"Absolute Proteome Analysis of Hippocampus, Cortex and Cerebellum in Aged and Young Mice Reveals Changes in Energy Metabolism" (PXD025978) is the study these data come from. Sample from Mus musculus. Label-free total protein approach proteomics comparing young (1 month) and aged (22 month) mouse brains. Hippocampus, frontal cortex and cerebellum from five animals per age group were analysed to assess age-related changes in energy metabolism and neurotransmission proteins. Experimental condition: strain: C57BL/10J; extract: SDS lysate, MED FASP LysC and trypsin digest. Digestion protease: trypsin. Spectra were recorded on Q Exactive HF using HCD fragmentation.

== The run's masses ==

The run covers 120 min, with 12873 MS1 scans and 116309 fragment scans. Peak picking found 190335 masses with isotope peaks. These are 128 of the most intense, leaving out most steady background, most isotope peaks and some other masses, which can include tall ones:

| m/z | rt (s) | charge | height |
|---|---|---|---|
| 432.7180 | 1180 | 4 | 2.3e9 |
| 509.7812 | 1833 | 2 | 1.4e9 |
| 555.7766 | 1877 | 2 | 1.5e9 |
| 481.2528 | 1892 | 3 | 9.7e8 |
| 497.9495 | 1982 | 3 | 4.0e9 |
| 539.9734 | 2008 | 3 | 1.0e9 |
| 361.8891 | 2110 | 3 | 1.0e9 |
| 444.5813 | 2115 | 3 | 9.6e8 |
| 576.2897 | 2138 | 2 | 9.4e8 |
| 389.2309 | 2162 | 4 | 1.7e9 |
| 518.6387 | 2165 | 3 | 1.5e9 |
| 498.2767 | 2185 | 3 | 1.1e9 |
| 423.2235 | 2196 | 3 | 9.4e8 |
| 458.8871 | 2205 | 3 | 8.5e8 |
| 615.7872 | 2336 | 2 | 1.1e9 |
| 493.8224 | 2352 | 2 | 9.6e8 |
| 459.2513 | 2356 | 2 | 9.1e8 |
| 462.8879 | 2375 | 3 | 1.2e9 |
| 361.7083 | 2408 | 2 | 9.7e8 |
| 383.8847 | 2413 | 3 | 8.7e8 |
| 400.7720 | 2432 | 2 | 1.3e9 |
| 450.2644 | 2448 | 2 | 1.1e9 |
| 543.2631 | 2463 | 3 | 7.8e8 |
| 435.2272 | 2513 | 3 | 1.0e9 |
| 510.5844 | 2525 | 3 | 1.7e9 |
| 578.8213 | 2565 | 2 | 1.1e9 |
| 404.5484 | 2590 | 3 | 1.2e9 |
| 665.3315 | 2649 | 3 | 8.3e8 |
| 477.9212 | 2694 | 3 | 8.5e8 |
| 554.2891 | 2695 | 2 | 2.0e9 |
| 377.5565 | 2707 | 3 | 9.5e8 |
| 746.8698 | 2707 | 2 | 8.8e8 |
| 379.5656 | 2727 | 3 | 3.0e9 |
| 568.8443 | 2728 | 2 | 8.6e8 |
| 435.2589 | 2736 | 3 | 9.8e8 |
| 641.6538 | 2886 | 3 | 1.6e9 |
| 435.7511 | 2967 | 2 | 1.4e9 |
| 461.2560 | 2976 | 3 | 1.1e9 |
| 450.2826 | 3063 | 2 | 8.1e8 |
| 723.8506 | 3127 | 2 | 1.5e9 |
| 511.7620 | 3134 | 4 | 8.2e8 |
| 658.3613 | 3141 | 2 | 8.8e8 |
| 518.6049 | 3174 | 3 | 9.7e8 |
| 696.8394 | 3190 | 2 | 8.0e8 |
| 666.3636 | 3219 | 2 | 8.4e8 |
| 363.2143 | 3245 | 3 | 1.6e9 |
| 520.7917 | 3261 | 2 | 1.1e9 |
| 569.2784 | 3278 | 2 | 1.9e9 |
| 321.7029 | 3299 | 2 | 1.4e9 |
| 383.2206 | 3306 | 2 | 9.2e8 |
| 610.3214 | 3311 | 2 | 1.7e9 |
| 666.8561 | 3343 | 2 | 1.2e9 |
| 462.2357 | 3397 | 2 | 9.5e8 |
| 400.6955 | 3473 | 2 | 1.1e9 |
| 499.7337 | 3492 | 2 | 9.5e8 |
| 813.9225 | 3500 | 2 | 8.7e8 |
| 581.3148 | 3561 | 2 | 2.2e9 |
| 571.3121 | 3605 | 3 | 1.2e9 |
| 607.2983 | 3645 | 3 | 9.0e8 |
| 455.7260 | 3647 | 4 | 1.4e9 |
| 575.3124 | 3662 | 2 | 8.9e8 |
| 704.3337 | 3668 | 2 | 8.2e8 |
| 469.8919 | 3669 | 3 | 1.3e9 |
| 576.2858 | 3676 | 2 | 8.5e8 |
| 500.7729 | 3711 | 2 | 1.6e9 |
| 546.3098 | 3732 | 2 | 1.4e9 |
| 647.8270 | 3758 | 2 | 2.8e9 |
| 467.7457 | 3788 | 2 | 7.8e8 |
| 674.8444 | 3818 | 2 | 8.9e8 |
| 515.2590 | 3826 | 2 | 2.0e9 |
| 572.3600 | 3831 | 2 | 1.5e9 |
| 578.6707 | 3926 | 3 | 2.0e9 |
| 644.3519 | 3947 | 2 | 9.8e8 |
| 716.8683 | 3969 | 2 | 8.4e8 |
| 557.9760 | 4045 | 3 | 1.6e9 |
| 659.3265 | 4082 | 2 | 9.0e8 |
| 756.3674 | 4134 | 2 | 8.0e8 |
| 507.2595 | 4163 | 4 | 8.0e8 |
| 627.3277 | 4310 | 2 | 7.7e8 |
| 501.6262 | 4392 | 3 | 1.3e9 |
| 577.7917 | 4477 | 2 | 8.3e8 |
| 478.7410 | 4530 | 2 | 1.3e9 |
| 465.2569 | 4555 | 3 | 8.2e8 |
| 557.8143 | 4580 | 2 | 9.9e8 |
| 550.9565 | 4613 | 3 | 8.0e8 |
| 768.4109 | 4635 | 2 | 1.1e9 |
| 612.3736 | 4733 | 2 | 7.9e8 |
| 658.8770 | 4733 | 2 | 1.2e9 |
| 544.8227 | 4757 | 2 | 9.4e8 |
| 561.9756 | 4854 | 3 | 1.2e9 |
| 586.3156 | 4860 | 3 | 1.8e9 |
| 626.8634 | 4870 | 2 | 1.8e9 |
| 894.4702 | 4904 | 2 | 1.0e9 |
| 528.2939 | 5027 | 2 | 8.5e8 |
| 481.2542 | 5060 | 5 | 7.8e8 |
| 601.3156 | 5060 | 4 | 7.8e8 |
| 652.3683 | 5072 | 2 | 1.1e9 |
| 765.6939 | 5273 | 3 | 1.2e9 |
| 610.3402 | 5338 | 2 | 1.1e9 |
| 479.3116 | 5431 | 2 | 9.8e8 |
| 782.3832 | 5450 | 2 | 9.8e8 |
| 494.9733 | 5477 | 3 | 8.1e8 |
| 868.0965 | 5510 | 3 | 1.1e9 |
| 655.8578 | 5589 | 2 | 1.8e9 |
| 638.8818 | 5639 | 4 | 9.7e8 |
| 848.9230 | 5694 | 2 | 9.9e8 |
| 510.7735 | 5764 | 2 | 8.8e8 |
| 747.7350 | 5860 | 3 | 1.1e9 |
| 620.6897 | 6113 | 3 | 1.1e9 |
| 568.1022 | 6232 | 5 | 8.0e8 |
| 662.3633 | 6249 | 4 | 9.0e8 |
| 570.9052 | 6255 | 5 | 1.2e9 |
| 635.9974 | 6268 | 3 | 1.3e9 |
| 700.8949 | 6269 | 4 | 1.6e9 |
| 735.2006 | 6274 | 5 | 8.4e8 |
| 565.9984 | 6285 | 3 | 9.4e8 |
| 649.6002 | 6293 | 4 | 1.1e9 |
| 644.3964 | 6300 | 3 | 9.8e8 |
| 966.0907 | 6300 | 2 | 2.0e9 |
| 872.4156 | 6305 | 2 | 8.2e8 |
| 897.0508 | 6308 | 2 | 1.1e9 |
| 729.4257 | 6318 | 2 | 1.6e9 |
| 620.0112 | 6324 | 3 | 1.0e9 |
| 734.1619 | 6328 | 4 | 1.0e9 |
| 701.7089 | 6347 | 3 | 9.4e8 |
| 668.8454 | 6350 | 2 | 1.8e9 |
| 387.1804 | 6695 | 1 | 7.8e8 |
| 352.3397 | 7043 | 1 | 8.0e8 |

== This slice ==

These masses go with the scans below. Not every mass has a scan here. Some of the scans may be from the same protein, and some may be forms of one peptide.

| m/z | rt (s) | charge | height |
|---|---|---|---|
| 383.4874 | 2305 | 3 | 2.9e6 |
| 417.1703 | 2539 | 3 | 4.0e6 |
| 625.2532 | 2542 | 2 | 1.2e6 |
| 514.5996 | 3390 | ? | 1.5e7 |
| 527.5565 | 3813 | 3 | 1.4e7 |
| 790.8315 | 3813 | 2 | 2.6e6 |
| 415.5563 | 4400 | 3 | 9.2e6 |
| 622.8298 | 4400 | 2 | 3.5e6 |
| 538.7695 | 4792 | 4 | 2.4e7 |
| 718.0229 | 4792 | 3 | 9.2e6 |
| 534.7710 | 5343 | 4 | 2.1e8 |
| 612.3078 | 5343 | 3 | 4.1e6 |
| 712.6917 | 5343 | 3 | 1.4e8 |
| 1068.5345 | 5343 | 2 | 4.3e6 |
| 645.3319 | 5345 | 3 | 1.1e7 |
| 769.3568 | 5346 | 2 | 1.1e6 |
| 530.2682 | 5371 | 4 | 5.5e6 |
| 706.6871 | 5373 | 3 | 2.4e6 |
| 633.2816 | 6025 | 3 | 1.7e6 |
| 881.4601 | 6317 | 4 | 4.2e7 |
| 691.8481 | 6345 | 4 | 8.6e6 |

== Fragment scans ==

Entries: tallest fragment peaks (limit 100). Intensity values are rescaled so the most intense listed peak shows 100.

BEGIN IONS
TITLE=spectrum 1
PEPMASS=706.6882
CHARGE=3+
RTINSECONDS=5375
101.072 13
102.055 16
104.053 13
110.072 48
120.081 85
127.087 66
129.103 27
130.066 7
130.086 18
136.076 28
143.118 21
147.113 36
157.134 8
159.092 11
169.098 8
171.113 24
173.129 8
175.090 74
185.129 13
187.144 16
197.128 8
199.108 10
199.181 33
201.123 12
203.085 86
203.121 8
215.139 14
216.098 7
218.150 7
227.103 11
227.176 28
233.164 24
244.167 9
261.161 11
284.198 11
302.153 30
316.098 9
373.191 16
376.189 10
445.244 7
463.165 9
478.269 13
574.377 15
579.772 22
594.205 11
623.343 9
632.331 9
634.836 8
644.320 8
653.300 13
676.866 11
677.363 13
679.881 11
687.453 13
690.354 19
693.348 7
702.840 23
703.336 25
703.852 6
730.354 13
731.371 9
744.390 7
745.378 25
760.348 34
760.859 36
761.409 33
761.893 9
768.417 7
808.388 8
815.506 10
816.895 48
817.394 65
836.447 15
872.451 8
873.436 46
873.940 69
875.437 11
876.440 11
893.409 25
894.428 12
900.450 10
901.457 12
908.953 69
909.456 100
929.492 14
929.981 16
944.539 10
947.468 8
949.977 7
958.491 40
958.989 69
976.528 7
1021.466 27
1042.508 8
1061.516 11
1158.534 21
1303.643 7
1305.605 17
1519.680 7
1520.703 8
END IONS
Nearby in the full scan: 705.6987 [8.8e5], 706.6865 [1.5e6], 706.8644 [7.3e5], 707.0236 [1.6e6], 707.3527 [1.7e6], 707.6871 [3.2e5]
Explained peaks:
147.113 → y1 +K
730.354 → y7
893.409 → y8 +Y
1021.466 → y9 +Q
1158.534 → y10 +H
579.772 → y10^2
1305.605 → y11 +F
653.300 → y11^2
702.840 → y12^2 +V
1519.680 → y13 +D
760.348 → y13^2
816.895 → y14^2 +I
873.436 → y15^2 +L
908.953 → y16^2 +A
958.491 → y17^2 +V
203.085 → b2 +AM
302.153 → b3 +V
373.191 → b4 +A
909.456 → b16^2
129.103 → y1-18
130.086 → y1-17
227.103 → y2-17
808.388 → y14-17^2
949.977 → y17-17^2
900.450 → b16-18^2
175.090 → a2
143.118 → internal VA-28
157.134 → internal AL-28
171.113 → internal VA
185.129 → internal AL
199.181 → internal LI-28
227.176 → internal LI
284.198 → internal VAL
101.072 → immonium Q
102.055 → immonium E
104.053 → immonium M
110.072 → immonium H
120.081 → immonium F
136.076 → immonium Y
703.336 → y12^2 M+1
817.394 → y14^2 M+1
873.940 → y15^2 M+1
958.989 → y17^2 M+1
Best candidate: AMVALIDVFHQYSGREGD[Dehydrated]K
Probability correct: 50%
Not ruled out: AMVALIDVFHQYS[Dehydrated]GREGDK [15%]; AMVALIDVFHQYSGRE[Dehydrated]GDK [15%]
The doubt is over which residue is modified.

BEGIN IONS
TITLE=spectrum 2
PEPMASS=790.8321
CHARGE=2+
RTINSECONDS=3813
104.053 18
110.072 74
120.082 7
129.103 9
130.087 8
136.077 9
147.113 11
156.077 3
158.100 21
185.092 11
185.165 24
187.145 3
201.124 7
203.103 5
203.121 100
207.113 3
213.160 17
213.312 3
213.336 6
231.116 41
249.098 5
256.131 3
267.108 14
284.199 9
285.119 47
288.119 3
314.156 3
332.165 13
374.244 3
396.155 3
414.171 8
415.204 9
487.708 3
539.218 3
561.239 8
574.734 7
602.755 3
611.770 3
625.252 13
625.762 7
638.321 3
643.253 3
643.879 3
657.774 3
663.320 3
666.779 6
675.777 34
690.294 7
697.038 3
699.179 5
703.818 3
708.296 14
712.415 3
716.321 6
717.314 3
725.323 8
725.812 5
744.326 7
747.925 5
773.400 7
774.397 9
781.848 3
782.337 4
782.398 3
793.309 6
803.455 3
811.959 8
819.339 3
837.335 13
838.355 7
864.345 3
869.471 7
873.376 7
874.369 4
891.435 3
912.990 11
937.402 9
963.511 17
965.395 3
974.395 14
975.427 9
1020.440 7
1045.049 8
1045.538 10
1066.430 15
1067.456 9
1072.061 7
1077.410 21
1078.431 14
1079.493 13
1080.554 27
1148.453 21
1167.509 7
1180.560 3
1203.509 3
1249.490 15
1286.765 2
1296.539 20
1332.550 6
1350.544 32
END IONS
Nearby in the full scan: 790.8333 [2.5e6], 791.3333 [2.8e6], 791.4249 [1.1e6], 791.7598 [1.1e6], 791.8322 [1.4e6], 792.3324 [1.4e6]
Explained peaks:
285.119 → y2 +HE
561.239 → y4 +FE
708.296 → y5 +F
837.335 → y6 +E
974.395 → y7 +H
487.708 → y7^2
1077.410 → y8 +C
539.218 → y8^2
1148.453 → y9 +A
574.734 → y9^2
1249.490 → y10 +T
625.252 → y10^2
1350.544 → y11 +T
675.777 → y11^2
725.323 → y12^2 +V
231.116 → b2 +MV
332.165 → b3 +T
744.326 → b7
873.376 → b8 +E
1020.440 → b9 +F
1167.509 → b10 +F
1296.539 → b11 +E
717.314 → b12^2 +H
267.108 → y2-18
396.155 → y3-18
690.294 → y5-18
819.339 → y6-18
1332.550 → y11-18
666.779 → y11-18^2
314.156 → b3-18
415.204 → b4-18
203.121 → a2
716.321 → a7
185.092 → internal TT-18
201.124 → internal VT
203.103 → internal TT
104.053 → immonium M
110.072 → immonium H
120.082 → immonium F
Best candidate: MVTTACHEFFEHE
Probability correct: 99%

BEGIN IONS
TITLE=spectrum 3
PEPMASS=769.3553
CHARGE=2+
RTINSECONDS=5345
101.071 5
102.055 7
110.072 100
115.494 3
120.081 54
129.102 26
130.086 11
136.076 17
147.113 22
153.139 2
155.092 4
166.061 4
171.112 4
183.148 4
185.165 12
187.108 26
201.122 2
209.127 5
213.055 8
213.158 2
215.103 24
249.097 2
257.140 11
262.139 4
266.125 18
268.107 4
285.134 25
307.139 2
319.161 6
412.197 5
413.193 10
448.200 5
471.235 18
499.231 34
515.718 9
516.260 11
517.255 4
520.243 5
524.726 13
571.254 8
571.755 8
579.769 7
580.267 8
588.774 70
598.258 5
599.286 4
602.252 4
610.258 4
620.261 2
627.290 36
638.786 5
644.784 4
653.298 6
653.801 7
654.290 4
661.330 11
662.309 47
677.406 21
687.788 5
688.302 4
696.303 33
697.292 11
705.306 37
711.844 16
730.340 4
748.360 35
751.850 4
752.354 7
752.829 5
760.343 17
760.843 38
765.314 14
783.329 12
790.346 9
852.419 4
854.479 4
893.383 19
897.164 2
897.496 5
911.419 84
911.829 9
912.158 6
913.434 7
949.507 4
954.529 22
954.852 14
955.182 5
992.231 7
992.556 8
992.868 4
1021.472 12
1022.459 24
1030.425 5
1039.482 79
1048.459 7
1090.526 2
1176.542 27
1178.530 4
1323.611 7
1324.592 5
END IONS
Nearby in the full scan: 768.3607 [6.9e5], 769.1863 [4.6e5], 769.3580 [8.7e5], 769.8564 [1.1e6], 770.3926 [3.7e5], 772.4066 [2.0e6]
Explained peaks:
147.113 → y1 +K
262.139 → y2 +D
319.161 → y3 +G
448.200 → y4 +E
661.330 → y6 +GR
748.360 → y7 +S
911.419 → y8 +Y
1039.482 → y9 +Q
520.243 → y9^2
1176.542 → y10 +H
588.774 → y10^2
1323.611 → y11 +F
662.309 → y11^2
711.844 → y12^2 +V
215.103 → b2 +DV
499.231 → b4 +FH
627.290 → b5 +Q
790.346 → b6 +Y
638.786 → b11^2
696.303 → b12^2 +D
129.102 → y1-18
130.086 → y1-17
730.340 → y7-18
1021.472 → y9-18
1022.459 → y9-17
579.769 → y10-18^2
580.267 → y10-17^2
653.298 → y11-18^2
653.801 → y11-17^2
610.258 → b5-17
687.788 → b12-17^2
187.108 → a2
471.235 → a4
760.343 → p-18^2
760.843 → p-17^2
257.140 → internal FH-28
266.125 → internal HQ
285.134 → internal FH
413.193 → internal FHQ
101.071 → immonium Q
102.055 → immonium E
110.072 → immonium H
120.081 → immonium F
136.076 → immonium Y
Best candidate: DVFHQYSGREGDK
Probability correct: 99%

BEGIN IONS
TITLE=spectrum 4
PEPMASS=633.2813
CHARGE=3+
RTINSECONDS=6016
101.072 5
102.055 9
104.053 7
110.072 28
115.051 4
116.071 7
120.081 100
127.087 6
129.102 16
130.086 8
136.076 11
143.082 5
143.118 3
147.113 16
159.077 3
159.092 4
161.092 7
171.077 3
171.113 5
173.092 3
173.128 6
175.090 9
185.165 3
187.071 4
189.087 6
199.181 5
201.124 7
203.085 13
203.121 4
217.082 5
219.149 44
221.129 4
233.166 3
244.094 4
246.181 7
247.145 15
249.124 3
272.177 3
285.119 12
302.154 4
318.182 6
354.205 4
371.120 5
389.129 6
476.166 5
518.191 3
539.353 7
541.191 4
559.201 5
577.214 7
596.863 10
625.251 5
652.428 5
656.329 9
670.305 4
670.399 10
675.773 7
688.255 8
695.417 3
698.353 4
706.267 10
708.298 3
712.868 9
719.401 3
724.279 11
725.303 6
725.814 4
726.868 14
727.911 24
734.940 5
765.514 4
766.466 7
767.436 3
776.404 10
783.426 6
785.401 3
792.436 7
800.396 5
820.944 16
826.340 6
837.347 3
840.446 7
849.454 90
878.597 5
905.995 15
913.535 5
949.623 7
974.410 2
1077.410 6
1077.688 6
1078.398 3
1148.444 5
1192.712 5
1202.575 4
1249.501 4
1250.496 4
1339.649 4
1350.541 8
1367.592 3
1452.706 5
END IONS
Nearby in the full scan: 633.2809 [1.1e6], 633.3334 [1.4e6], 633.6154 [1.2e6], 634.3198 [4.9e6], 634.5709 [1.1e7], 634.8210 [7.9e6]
Compared with scan 2, this peptide measures about 317.17 Da heavier. The peaks in common include scan 2's y6, y7, y8, y9, y10, y10^2, y11 and y11^2.
Explained peaks:
285.119 → y2 +HE
708.298 → y5 +FFE
837.347 → y6 +E
974.410 → y7 +H
1077.410 → y8 +C
1148.444 → y9 +A
1249.501 → y10 +T
625.251 → y10^2
1350.541 → y11 +T
675.773 → y11^2
725.303 → y12^2 +V
826.340 → y14^2 +AM
247.145 → b2 +FV
318.182 → b3 +A
219.149 → a2
302.154 → internal VAM
102.055 → immonium E
104.053 → immonium M
110.072 → immonium H
120.081 → immonium F
1250.496 → y10 M+1
Best candidate: FVAMVTTACHEFFEHE
Probability correct: 99%

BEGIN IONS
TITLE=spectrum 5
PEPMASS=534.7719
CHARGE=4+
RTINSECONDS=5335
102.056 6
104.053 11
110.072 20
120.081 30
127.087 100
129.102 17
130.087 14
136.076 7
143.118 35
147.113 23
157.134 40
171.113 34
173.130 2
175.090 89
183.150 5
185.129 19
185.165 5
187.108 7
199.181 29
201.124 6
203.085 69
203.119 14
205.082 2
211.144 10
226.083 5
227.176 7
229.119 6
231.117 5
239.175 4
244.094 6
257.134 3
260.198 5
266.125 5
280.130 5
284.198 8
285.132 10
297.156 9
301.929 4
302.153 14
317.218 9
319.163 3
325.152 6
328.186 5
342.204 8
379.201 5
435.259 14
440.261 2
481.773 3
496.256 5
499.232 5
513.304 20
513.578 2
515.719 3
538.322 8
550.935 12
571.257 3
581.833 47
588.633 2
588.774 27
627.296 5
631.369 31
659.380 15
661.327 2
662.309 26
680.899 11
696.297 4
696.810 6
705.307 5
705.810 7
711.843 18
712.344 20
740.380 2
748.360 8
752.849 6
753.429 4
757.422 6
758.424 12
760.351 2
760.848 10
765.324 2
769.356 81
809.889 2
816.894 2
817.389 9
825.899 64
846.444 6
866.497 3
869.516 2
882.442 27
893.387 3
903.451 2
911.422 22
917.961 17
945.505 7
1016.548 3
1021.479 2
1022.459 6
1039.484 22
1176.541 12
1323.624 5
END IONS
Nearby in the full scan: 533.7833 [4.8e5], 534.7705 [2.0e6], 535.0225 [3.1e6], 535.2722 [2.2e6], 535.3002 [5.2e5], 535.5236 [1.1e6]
Compared with scan 3, the neutral mass is about 598.36 Da heavier. The peaks in common include that scan's y6, y7, y8, y9, y10, y10^2, y11^2 and y12^2.
Explained peaks:
147.113 → y1 +K
319.163 → y3 +GD
661.327 → y6 +GRE
748.360 → y7 +S
911.422 → y8 +Y
1039.484 → y9 +Q
1176.541 → y10 +H
588.774 → y10^2
662.309 → y11^2 +F
711.843 → y12^2 +V
769.356 → y13^2 +D
825.899 → y14^2 +I
550.935 → y14^3
882.442 → y15^2 +L
588.633 → y15^3
917.961 → y16^2 +A
203.085 → b2 +AM
302.153 → b3 +V
129.102 → y1-18
130.087 → y1-17
1021.479 → y9-18
1022.459 → y9-17
760.351 → y13-18^2
760.848 → y13-17^2
816.894 → y14-18^2
817.389 → y14-17^2
175.090 → a2
143.118 → internal VA-28
157.134 → internal AL-28
171.113 → internal VA
185.129 → internal AL
199.181 → internal LI-28
201.124 → internal ID-28
227.176 → internal LI
229.119 → internal ID
231.117 → internal MV
266.125 → internal HQ
284.198 → internal VAL
328.186 → internal IDV
342.204 → internal LID
499.232 → internal DVFH
102.056 → immonium E
104.053 → immonium M
110.072 → immonium H
120.081 → immonium F
136.076 → immonium Y
712.344 → y12^2 M+1
Best candidate: AMVALIDVFHQYSGREGDK
Probability correct: 99%

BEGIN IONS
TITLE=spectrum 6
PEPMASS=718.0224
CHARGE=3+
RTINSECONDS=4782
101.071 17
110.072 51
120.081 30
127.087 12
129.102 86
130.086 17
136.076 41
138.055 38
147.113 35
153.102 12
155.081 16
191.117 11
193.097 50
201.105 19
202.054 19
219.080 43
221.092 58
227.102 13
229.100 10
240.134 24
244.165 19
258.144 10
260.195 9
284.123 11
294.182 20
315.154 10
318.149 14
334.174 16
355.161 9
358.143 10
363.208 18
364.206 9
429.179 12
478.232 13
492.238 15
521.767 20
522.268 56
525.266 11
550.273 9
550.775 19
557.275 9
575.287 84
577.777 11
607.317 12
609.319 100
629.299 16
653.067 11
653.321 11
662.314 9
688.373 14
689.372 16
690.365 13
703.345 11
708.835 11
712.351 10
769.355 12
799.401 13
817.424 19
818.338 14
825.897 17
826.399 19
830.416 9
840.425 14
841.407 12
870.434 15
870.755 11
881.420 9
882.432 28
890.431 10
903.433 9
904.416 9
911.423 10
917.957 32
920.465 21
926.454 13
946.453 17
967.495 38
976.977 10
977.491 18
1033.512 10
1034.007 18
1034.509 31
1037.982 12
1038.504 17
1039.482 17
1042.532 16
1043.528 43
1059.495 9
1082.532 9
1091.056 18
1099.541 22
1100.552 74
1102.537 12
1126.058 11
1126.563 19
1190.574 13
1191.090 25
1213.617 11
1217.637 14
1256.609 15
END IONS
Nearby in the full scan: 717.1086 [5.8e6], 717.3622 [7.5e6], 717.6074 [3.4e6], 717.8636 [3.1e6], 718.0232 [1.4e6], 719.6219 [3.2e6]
Compared with scan 5, the neutral mass is about 15.99 Da heavier. Shared peaks include scan 5's y1, y8, y9, y11^2, y13^2, y14^2, y15^2 and y16^2. Shifted by that mass: scan 5's b3 to 318.149.
Explained peaks:
147.113 → y1 +K
911.423 → y8
1039.482 → y9 +Q
662.314 → y11^2 +FH
769.355 → y13^2 +DV
825.897 → y14^2 +I
882.432 → y15^2 +L
917.957 → y16^2 +A
967.495 → y17^2 +V
219.080 → b2 +AM[Oxidation]
318.149 → b3 +V
129.102 → y1-18
130.086 → y1-17
155.081 → b2-64
712.351 → p-17^3
101.071 → immonium Q
110.072 → immonium H
120.081 → immonium F
136.076 → immonium Y
826.399 → y14^2 M+1
Best candidate: AM[Oxidation]VALIDVFHQYSGREGDK
Probability correct: 99%
Likely interfering peptide: GYLGPEQLPDCLK/2 at m/z 716.86, with b2 221.092, y2 260.195, b3 334.174, y3 363.208, y4 478.232, y5 575.287, y6 688.373, y9 1042.532, y10 1099.541

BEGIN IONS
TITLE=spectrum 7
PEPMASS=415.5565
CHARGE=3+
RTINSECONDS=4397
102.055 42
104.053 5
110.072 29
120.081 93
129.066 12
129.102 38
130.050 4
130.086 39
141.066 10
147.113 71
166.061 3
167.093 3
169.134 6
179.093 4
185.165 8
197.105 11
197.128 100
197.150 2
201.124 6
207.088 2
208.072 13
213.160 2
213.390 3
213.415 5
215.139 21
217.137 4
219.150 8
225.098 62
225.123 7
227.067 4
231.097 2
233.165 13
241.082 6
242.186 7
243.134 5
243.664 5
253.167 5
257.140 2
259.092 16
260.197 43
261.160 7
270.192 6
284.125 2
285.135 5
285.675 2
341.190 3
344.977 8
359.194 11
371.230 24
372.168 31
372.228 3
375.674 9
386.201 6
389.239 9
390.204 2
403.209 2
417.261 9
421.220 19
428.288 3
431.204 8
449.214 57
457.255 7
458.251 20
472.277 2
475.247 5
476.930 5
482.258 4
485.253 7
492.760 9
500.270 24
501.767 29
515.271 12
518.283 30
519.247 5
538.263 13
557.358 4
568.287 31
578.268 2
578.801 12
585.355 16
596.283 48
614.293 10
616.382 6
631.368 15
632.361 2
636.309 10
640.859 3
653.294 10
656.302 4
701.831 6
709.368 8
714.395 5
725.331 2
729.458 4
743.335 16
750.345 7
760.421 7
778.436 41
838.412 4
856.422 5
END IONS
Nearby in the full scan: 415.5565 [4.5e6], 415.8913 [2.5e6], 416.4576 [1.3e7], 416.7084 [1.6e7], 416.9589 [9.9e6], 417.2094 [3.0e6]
Explained peaks:
147.113 → y1 +K
260.197 → y2 +I
389.239 → y3 +E
518.283 → y4 +E
631.368 → y5 +L
778.436 → y6 +F
458.251 → y7^2 +H
501.767 → y8^2 +S
243.134 → b2 +EL
614.293 → b5 +SHF
856.422 → b7 +LE
129.102 → y1-18
130.086 → y1-17
242.186 → y2-18
371.230 → y3-18
500.270 → y4-18
760.421 → y6-18
492.760 → y8-18^2
225.123 → b2-18
449.214 → b4-18
596.283 → b5-18
709.368 → b6-18
838.412 → b7-18
102.055 → a1
215.139 → a2
197.105 → internal SH-28
201.124 → internal LS
207.088 → internal SH-18
225.098 → internal SH
231.097 → internal EE-28
233.165 → internal FL-28
241.082 → internal EE-18
257.140 → internal HF-28
259.092 → internal EE
261.160 → internal FL
285.135 → internal HF
372.168 → internal SHF
390.204 → internal FLE
485.253 → internal LSHF
519.247 → internal FLEE
110.072 → immonium H
120.081 → immonium F
Best candidate: ELSHFLEEIK
Probability correct: 99%

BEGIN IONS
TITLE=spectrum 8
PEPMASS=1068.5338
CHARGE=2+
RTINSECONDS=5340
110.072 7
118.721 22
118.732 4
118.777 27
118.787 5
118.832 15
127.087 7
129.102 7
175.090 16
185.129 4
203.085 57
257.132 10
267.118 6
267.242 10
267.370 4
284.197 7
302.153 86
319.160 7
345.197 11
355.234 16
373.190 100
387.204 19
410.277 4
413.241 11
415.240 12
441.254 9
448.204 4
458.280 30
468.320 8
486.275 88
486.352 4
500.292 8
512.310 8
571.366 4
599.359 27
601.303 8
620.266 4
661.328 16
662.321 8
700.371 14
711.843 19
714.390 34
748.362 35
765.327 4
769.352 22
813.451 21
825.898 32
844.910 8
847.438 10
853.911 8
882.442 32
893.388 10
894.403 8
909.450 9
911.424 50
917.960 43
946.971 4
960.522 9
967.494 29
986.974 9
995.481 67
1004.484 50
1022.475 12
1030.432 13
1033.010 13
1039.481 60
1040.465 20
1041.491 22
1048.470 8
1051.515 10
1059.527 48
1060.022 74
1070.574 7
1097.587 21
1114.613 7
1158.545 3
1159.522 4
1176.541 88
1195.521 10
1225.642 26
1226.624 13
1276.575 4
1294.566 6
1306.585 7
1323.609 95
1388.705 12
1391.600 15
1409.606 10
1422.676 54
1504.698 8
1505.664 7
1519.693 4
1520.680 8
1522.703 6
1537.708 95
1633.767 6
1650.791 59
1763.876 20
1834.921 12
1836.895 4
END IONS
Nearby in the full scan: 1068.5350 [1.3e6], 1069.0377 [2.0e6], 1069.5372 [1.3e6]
The same neutral mass as scan 5, at another charge and at about the same time. Recurring here: scan 5's y8, y9, y10, y12^2, y13^2, y14^2, y15^2 and y16^2.
Explained peaks:
319.160 → y3 +GDK
448.204 → y4 +E
661.328 → y6 +GR
748.362 → y7 +S
911.424 → y8 +Y
1039.481 → y9 +Q
1176.541 → y10 +H
1323.609 → y11 +F
1422.676 → y12 +V
711.843 → y12^2
1537.708 → y13 +D
769.352 → y13^2
1650.791 → y14 +I
825.898 → y14^2
1763.876 → y15 +L
882.442 → y15^2
1834.921 → y16 +A
917.960 → y16^2
967.494 → y17^2 +V
1033.010 → y18^2 +M
203.085 → b2 +AM
302.153 → b3 +V
373.190 → b4 +A
486.275 → b5 +L
599.359 → b6 +I
714.390 → b7 +D
813.451 → b8 +V
960.522 → b9 +F
1097.587 → b10 +H
1225.642 → b11 +Q
1388.705 → b12 +Y
909.450 → b16^2
995.481 → b18^2 +GD
129.102 → y1-18
894.403 → y8-17
1159.522 → y10-17
1306.585 → y11-17
1519.693 → y13-18
1520.680 → y13-17
1633.767 → y14-17
986.974 → b18-17^2
175.090 → a2
345.197 → a4
458.280 → a5
571.366 → a6
1059.527 → p-18^2
1060.022 → p-17^2
185.129 → internal AL
284.197 → internal VAL
413.241 → internal ALID
415.240 → internal MVAL
110.072 → immonium H
Best candidate: AMVALIDVFHQYSGREGDK
Probability correct: 99%

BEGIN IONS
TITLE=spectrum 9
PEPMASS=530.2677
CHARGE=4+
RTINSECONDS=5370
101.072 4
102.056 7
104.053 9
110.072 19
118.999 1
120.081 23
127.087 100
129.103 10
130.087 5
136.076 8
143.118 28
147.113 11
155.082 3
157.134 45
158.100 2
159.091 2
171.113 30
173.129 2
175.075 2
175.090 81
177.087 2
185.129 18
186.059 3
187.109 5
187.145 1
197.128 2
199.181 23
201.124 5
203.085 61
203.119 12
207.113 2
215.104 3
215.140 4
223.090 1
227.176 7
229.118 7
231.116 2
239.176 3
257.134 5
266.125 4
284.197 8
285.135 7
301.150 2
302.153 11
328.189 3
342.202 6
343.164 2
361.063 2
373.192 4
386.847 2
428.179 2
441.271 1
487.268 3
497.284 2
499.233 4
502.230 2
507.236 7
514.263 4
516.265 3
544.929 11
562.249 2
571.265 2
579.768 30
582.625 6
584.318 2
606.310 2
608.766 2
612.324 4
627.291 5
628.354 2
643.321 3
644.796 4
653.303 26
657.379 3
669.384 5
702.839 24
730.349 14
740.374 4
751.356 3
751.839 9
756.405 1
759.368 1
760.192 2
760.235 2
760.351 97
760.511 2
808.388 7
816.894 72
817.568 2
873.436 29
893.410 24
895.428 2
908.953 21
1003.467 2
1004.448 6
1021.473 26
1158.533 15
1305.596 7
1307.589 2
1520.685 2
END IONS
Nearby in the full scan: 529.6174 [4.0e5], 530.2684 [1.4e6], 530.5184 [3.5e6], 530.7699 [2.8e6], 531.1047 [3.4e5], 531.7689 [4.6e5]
Compared with scan 8, this peptide measures about 18.01 Da lighter. The peaks in common include scan 8's b2, b3 and b4. Moved by the same mass: scan 8's y3 to 301.150, y6 to 643.321, y7 to 730.349, y8 to 893.410, y9 to 1021.473.
Explained peaks:
147.113 → y1 +K
301.150 → y3 +GD[Dehydrated]
643.321 → y6 +GRE
730.349 → y7 +S
893.410 → y8 +Y
1021.473 → y9 +Q
1158.533 → y10 +H
579.768 → y10^2
386.847 → y10^3
1305.596 → y11 +F
653.303 → y11^2
702.839 → y12^2 +V
760.351 → y13^2 +D
507.236 → y13^3
816.894 → y14^2 +I
544.929 → y14^3
873.436 → y15^2 +L
582.625 → y15^3
908.953 → y16^2 +A
606.310 → y16^3
203.085 → b2 +AM
302.153 → b3 +V
373.192 → b4 +A
129.103 → y1-18
130.087 → y1-17
285.135 → y5-17^2
1003.467 → y9-18
1004.448 → y9-17
502.230 → y9-18^2
644.796 → y11-17^2
751.839 → y13-17^2
808.388 → y14-17^2
175.090 → a2
143.118 → internal VA-28
157.134 → internal AL-28
171.113 → internal VA
185.129 → internal AL
187.109 → internal DV-28
199.181 → internal LI-28
201.124 → internal ID-28
215.104 → internal DV
227.176 → internal LI
229.118 → internal ID
231.116 → internal MV
266.125 → internal HQ
284.197 → internal VAL
328.189 → internal IDV
342.202 → internal LID
441.271 → internal LIDV
499.233 → internal DVFH
101.072 → immonium Q
102.056 → immonium E
104.053 → immonium M
110.072 → immonium H
120.081 → immonium F
136.076 → immonium Y
Best candidate: AMVALIDVFHQYSGREGD[Dehydrated]K
Probability correct: 75%
Not ruled out: AMVALIDVFHQYSGRE[Dehydrated]GDK [10%]
The doubt is over which residue is modified.

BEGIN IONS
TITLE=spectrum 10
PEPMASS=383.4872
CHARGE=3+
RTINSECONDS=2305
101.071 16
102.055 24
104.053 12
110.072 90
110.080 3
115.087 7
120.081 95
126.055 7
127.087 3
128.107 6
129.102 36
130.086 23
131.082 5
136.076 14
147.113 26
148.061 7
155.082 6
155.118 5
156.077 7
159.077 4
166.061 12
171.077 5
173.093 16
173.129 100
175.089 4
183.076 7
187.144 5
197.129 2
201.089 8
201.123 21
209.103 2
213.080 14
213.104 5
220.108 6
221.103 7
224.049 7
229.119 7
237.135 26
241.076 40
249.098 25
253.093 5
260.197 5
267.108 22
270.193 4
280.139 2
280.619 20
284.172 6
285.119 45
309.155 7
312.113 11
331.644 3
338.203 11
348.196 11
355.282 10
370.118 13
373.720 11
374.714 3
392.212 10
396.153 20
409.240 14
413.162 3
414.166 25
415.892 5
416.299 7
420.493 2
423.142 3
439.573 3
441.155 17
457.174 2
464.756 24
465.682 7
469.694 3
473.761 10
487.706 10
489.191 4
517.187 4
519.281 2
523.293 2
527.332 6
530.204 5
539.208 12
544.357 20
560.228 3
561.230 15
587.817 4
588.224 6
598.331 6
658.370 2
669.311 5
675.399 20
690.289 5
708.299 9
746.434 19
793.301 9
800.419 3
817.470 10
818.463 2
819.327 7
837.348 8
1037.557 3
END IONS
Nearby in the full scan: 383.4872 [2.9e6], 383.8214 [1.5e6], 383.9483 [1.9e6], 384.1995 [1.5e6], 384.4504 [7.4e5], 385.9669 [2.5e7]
Relative to scan 2, this peptide measures about 432.21 Da lighter. Recurring here: that scan's y2, y4, y5, y6, y7^2 and y8^2. Shifted by that mass: that scan's b7 to 312.113 (b3 here), b8 to 441.155 (b4 here), b9 to 588.224 (b5 here).
Explained peaks:
148.061 → y1 +E
285.119 → y2 +H
414.166 → y3 +E
561.230 → y4 +F
708.299 → y5 +F
837.348 → y6 +E
487.706 → y7^2 +H
539.208 → y8^2 +C
312.113 → b3 +ACH
441.155 → b4 +E
588.224 → b5 +F
267.108 → y2-18
396.153 → y3-18
690.289 → y5-18
819.327 → y6-18
530.204 → y8-18^2
423.142 → b4-18
413.162 → a4
560.228 → a5
370.118 → internal CHE
517.187 → internal CHEF
102.055 → immonium E
110.072 → immonium H
120.081 → immonium F
Best candidate: ACHEFFEHE
Probability correct: 99%

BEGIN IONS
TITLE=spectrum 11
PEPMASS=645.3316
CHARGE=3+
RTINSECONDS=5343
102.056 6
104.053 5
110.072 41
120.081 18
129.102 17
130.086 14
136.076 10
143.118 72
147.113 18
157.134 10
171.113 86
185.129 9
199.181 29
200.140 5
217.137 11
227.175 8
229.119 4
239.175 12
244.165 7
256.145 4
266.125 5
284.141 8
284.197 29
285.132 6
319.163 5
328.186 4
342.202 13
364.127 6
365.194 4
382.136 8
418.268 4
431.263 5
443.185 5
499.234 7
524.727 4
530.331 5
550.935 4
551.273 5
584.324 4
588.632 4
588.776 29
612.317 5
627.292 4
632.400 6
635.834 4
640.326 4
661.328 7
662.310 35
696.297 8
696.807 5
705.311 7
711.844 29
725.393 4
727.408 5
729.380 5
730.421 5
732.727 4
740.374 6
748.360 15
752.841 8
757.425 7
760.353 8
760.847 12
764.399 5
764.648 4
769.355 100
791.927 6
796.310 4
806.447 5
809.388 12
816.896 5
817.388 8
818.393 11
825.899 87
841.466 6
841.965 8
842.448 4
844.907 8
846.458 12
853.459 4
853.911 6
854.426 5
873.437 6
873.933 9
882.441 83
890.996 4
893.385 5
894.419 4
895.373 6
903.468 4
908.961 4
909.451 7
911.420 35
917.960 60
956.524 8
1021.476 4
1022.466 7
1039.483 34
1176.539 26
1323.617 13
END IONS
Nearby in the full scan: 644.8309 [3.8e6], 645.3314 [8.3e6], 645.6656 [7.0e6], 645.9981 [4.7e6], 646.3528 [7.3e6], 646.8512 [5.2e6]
Relative to scan 8, this peptide measures about 202.08 Da lighter. The peaks in common include that scan's y9, y10, y11, y12^2, y13^2, y14^2, y15^2 and y16^2. Moved by the same mass: scan 8's b4 to 171.113 (b2 here), b5 to 284.197 (b3 here).
Explained peaks:
147.113 → y1 +K
319.163 → y3 +GD
661.328 → y6 +GRE
748.360 → y7 +S
911.420 → y8 +Y
1039.483 → y9 +Q
1176.539 → y10 +H
588.776 → y10^2
1323.617 → y11 +F
662.310 → y11^2
711.844 → y12^2 +V
769.355 → y13^2 +D
825.899 → y14^2 +I
550.935 → y14^3
882.441 → y15^2 +L
588.632 → y15^3
917.960 → y16^2 +A
171.113 → b2 +VA
284.197 → b3 +L
129.102 → y1-18
130.086 → y1-17
1021.476 → y9-18
1022.466 → y9-17
760.353 → y13-18^2
760.847 → y13-17^2
816.896 → y14-18^2
817.388 → y14-17^2
873.437 → y15-18^2
873.933 → y15-17^2
908.961 → y16-18^2
909.451 → y16-17^2
143.118 → a2
157.134 → internal AL-28
185.129 → internal AL
199.181 → internal LI-28
227.175 → internal LI
229.119 → internal ID
266.125 → internal HQ
328.186 → internal IDV
342.202 → internal LID
499.234 → internal DVFH
102.056 → immonium E
110.072 → immonium H
120.081 → immonium F
136.076 → immonium Y
551.273 → y14^3 M+1
Best candidate: VALIDVFHQYSGREGDK
Probability correct: 99%

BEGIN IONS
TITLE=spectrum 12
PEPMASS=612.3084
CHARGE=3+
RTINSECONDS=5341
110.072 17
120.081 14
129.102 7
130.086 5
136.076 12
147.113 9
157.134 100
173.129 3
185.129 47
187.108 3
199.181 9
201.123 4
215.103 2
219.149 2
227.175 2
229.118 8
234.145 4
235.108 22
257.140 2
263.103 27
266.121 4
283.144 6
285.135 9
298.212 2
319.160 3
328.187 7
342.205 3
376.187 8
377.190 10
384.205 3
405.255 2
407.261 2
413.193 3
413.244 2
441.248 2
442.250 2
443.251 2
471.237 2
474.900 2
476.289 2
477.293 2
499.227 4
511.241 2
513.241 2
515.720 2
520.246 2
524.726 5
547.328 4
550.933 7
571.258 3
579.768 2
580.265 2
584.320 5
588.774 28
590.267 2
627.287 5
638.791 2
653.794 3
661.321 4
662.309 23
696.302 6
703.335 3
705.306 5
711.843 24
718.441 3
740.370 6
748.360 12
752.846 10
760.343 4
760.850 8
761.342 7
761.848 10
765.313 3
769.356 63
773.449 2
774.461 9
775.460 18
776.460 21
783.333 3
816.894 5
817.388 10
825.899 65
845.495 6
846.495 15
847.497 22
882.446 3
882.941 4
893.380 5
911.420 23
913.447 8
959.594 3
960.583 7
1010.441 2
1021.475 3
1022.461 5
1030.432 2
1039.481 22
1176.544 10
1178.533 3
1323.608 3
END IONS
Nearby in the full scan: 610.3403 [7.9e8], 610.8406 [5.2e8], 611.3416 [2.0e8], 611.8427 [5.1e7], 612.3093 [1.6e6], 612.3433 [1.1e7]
Relative to scan 11, the neutral mass is about 99.07 Da lighter. Shared peaks include that scan's y10^2, y11, y11^2, y12^2, y13^2, y14^2, y14^3 and y15^2. Moved by the same mass: scan 11's b3 to 185.129 (b2 here).
Explained peaks:
147.113 → y1 +K
319.160 → y3 +GD
661.321 → y6 +GRE
748.360 → y7 +S
911.420 → y8 +Y
1039.481 → y9 +Q
520.246 → y9^2
1176.544 → y10 +H
588.774 → y10^2
1323.608 → y11 +F
662.309 → y11^2
711.843 → y12^2 +V
769.356 → y13^2 +D
513.241 → y13^3
825.899 → y14^2 +I
550.933 → y14^3
882.446 → y15^2 +L
185.129 → b2 +AL
298.212 → b3 +I
413.244 → b4 +D
129.102 → y1-18
130.086 → y1-17
1021.475 → y9-18
1022.461 → y9-17
511.241 → y9-18^2
579.768 → y10-18^2
580.265 → y10-17^2
653.794 → y11-17^2
703.335 → y12-17^2
760.343 → y13-18^2
760.850 → y13-17^2
816.894 → y14-18^2
817.388 → y14-17^2
157.134 → a2
187.108 → internal DV-28
199.181 → internal LI-28
201.123 → internal ID-28
215.103 → internal DV
227.175 → internal LI
229.118 → internal ID
257.140 → internal FH-28
285.135 → internal FH
328.187 → internal IDV
342.205 → internal LID
384.205 → internal VFH
413.193 → internal FHQ
499.227 → internal DVFH
110.072 → immonium H
120.081 → immonium F
136.076 → immonium Y
882.941 → y15^2 M+1
Best candidate: ALIDVFHQYSGREGDK
Probability correct: 99%

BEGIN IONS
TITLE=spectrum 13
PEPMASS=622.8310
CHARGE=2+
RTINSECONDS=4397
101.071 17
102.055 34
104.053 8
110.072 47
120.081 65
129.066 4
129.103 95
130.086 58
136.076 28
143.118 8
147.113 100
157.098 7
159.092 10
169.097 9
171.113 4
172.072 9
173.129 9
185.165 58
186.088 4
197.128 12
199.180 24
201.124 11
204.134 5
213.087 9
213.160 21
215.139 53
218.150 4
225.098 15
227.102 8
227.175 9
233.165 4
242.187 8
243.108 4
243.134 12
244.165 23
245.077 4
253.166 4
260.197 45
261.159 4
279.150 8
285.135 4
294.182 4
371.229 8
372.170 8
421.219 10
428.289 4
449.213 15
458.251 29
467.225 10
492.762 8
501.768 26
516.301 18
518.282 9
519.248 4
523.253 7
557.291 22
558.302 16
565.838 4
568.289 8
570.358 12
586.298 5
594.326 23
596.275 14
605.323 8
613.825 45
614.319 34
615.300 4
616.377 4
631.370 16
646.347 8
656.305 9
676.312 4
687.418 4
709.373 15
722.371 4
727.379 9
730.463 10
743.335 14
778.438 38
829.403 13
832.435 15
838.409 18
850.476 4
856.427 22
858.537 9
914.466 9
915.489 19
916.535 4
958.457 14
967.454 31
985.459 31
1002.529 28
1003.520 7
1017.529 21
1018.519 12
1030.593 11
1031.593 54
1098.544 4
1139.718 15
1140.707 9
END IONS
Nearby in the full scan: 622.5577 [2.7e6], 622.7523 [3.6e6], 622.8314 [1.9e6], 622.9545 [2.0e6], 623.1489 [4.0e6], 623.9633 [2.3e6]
Same neutral mass as scan 7, at another charge and at about the same time. Shared peaks include scan 7's b7, y1, y2, y4, y5, y6, y7^2 and y8^2.
Explained peaks:
147.113 → y1 +K
260.197 → y2 +I
518.282 → y4 +EE
631.370 → y5 +L
778.438 → y6 +F
915.489 → y7 +H
458.251 → y7^2
1002.529 → y8 +S
501.768 → y8^2
558.302 → y9^2 +L
243.134 → b2 +EL
467.225 → b4 +SH
727.379 → b6 +FL
856.427 → b7 +E
985.459 → b8 +E
1098.544 → b9 +I
129.103 → y1-18
130.086 → y1-17
242.187 → y2-18
371.229 → y3-18
492.762 → y8-18^2
449.213 → b4-18
596.275 → b5-18
709.373 → b6-18
838.409 → b7-18
967.454 → b8-18
102.055 → a1
215.139 → a2
613.825 → p-18^2
614.319 → p-17^2
173.129 → internal LS-28
201.124 → internal LS
225.098 → internal SH
233.165 → internal FL-28
261.159 → internal FL
285.135 → internal HF
372.170 → internal SHF
519.248 → internal FLEE
110.072 → immonium H
120.081 → immonium F
Best candidate: ELSHFLEEIK
Probability correct: 99%

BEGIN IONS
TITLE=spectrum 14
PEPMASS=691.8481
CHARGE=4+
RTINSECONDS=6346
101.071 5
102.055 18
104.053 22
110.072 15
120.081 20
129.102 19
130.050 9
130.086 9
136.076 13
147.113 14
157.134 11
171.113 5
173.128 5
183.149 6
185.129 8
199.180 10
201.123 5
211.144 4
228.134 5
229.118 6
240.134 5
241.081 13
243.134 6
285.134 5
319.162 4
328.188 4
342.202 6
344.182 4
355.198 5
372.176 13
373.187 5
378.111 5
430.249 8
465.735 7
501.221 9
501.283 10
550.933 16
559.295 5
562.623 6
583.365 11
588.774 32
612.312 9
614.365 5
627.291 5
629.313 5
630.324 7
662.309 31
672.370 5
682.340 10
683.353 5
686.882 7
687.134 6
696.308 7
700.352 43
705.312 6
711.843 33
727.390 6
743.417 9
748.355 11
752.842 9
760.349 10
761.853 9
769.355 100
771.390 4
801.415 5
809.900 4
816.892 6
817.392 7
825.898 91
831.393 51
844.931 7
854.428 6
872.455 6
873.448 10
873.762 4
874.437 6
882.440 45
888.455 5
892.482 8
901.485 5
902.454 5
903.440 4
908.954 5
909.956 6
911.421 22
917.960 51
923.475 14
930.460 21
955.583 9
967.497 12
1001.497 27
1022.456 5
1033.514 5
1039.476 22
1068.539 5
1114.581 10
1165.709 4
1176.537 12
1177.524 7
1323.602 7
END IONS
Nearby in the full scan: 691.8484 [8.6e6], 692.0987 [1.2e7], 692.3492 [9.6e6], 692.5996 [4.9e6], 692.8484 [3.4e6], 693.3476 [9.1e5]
Compared with scan 5, the neutral mass is about 628.30 Da heavier. Shared peaks include that scan's y10^2, y11^2, y12^2, y13^2, y14^2, y14^3, y15^2 and y16^2. Moved by the same mass: that scan's b2 to 831.393 (b7 here), b3 to 930.460 (b8 here).
Explained peaks:
147.113 → y1 +K
319.162 → y3 +GD
748.355 → y7
911.421 → y8 +Y
1039.476 → y9 +Q
1176.537 → y10 +H
588.774 → y10^2
1323.602 → y11 +F
662.309 → y11^2
711.843 → y12^2 +V
769.355 → y13^2 +D
825.898 → y14^2 +I
550.933 → y14^3
882.440 → y15^2 +L
917.960 → y16^2 +A
612.312 → y16^3
967.497 → y17^2 +V
1068.539 → y19^2 +AM
130.050 → b1 +[Acetyl]-S
372.176 → b3 +EL
501.221 → b4 +E
629.313 → b5 +K
700.352 → b6 +A
831.393 → b7 +M
930.460 → b8 +V
465.735 → b8^2
1001.497 → b9 +A
1114.581 → b10 +L
129.102 → y1-18
130.086 → y1-17
1022.456 → y9-17
760.349 → y13-18^2
816.892 → y14-18^2
817.392 → y14-17^2
908.954 → y16-18^2
241.081 → b2-18
682.340 → b6-18
102.055 → a1
344.182 → a3
157.134 → internal AL-28
171.113 → internal VA
185.129 → internal AL
201.123 → internal ID-28
229.118 → internal ID
243.134 → internal EL
285.134 → internal FH
328.188 → internal IDV
342.202 → internal LID
430.249 → internal KAMV
101.071 → immonium Q
104.053 → immonium M
110.072 → immonium H
120.081 → immonium F
136.076 → immonium Y
Best candidate: [Acetyl]-SELEKAMVALIDVFHQYSGREGDK
Probability correct: 99%

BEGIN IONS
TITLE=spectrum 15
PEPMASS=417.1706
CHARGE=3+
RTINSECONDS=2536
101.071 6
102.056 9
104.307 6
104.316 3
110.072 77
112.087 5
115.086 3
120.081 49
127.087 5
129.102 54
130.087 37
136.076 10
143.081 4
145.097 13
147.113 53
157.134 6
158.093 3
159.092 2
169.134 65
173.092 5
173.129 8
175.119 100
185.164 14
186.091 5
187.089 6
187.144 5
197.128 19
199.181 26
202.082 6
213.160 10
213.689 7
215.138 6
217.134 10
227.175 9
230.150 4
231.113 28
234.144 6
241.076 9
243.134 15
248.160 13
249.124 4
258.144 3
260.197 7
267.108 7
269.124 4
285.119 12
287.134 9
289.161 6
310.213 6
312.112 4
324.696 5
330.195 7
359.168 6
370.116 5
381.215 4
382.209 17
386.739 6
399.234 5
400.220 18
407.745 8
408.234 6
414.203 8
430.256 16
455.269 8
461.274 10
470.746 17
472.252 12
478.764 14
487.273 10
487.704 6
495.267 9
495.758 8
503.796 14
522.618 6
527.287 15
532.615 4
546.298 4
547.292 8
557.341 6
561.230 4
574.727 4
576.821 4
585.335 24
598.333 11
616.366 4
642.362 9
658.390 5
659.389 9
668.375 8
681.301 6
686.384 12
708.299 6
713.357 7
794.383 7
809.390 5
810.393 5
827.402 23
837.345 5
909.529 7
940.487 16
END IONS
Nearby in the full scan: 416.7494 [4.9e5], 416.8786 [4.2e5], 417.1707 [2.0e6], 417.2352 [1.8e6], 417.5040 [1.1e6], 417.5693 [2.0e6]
Compared with scan 10, this peptide measures about 101.05 Da heavier. Recurring here: scan 10's y2, y4, y5, y6 and y7^2.
Explained peaks:
285.119 → y2 +HE
561.230 → y4 +FE
708.299 → y5 +F
837.345 → y6 +E
487.704 → y7^2 +H
574.727 → y9^2 +AC
173.092 → b2 +TA
267.108 → y2-18
145.097 → a2
102.056 → immonium E
110.072 → immonium H
120.081 → immonium F
Best candidate: TACHEFFEHE
Probability correct: 95%

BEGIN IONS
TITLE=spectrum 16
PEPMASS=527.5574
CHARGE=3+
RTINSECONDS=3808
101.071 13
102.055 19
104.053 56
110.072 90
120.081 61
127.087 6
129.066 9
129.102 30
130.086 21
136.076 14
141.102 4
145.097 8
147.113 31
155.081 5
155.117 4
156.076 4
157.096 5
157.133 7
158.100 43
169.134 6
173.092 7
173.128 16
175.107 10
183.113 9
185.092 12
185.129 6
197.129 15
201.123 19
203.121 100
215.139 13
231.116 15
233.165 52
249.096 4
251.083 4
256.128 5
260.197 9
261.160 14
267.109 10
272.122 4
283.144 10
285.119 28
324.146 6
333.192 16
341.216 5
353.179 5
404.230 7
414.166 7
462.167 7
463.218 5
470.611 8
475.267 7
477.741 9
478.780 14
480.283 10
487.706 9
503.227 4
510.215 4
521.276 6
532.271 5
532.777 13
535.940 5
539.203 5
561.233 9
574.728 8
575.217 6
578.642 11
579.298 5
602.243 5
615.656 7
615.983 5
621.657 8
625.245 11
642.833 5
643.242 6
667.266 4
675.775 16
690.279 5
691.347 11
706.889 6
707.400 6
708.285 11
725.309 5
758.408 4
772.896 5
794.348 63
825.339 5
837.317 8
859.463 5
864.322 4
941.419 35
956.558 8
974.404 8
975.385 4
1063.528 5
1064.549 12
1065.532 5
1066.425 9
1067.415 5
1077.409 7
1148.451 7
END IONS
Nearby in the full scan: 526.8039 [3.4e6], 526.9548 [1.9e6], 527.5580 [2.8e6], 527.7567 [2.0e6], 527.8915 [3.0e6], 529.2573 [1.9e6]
The same neutral mass as scan 2, in a different charge state and at about the same time. Recurring here: scan 2's y7, y7^2, y8, y9, y9^2, y10^2, y11^2 and y12^2.
Explained peaks:
285.119 → y2 +HE
414.166 → y3 +E
561.233 → y4 +F
974.404 → y7 +HEF
487.706 → y7^2
1077.409 → y8 +C
539.203 → y8^2
1148.451 → y9 +A
574.728 → y9^2
625.245 → y10^2 +T
675.775 → y11^2 +T
725.309 → y12^2 +V
231.116 → b2 +MV
267.109 → y2-18
690.279 → y5-18
203.121 → a2
102.055 → immonium E
104.053 → immonium M
110.072 → immonium H
120.081 → immonium F
Best candidate: MVTTACHEFFEHE
Probability correct: 95%

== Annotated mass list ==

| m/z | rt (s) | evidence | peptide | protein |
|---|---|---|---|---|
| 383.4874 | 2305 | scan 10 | ACHEFFEHE | S100b |
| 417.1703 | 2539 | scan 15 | TACHEFFEHE | S100b |
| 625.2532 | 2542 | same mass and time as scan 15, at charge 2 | TACHEFFEHE | S100b |
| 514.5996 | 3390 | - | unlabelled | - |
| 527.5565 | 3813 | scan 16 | MVTTACHEFFEHE | S100b |
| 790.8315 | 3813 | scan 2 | MVTTACHEFFEHE | S100b |
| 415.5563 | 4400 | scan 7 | ELSHFLEEIK | S100b |
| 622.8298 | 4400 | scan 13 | ELSHFLEEIK | S100b |
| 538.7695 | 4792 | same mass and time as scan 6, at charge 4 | AM[Oxidation]VALIDVFHQYSGREGDK | S100b |
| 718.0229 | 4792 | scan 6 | AM[Oxidation]VALIDVFHQYSGREGDK | S100b |
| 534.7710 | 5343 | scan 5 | AMVALIDVFHQYSGREGDK | S100b |
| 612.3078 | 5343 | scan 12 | ALIDVFHQYSGREGDK | S100b |
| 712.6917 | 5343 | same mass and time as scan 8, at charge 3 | AMVALIDVFHQYSGREGDK | S100b |
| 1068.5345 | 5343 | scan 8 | AMVALIDVFHQYSGREGDK | S100b |
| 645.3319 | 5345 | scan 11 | VALIDVFHQYSGREGDK | S100b |
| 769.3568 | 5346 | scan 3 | DVFHQYSGREGDK | S100b |
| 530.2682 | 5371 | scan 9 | AMVALIDVFHQYSGREGD[Dehydrated]K (site uncertain) | S100b |
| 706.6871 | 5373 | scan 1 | AMVALIDVFHQYSGREGD[Dehydrated]K (site uncertain) | S100b |
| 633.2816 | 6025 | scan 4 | FVAMVTTACHEFFEHE | S100b |
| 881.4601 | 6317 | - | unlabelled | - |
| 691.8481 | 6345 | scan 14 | [Acetyl]-SELEKAMVALIDVFHQYSGREGDK | S100b |

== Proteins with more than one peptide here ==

- Scans 1, 2, 3, 4, 5, 6, 7, 8, 9, 10, 11, 12, 13, 14, 15 and 16: 10 peptides of Protein S100-B (S100b, P50114). These scans cover residues 2-25, 40-49 and 77-92 of its 92 residues.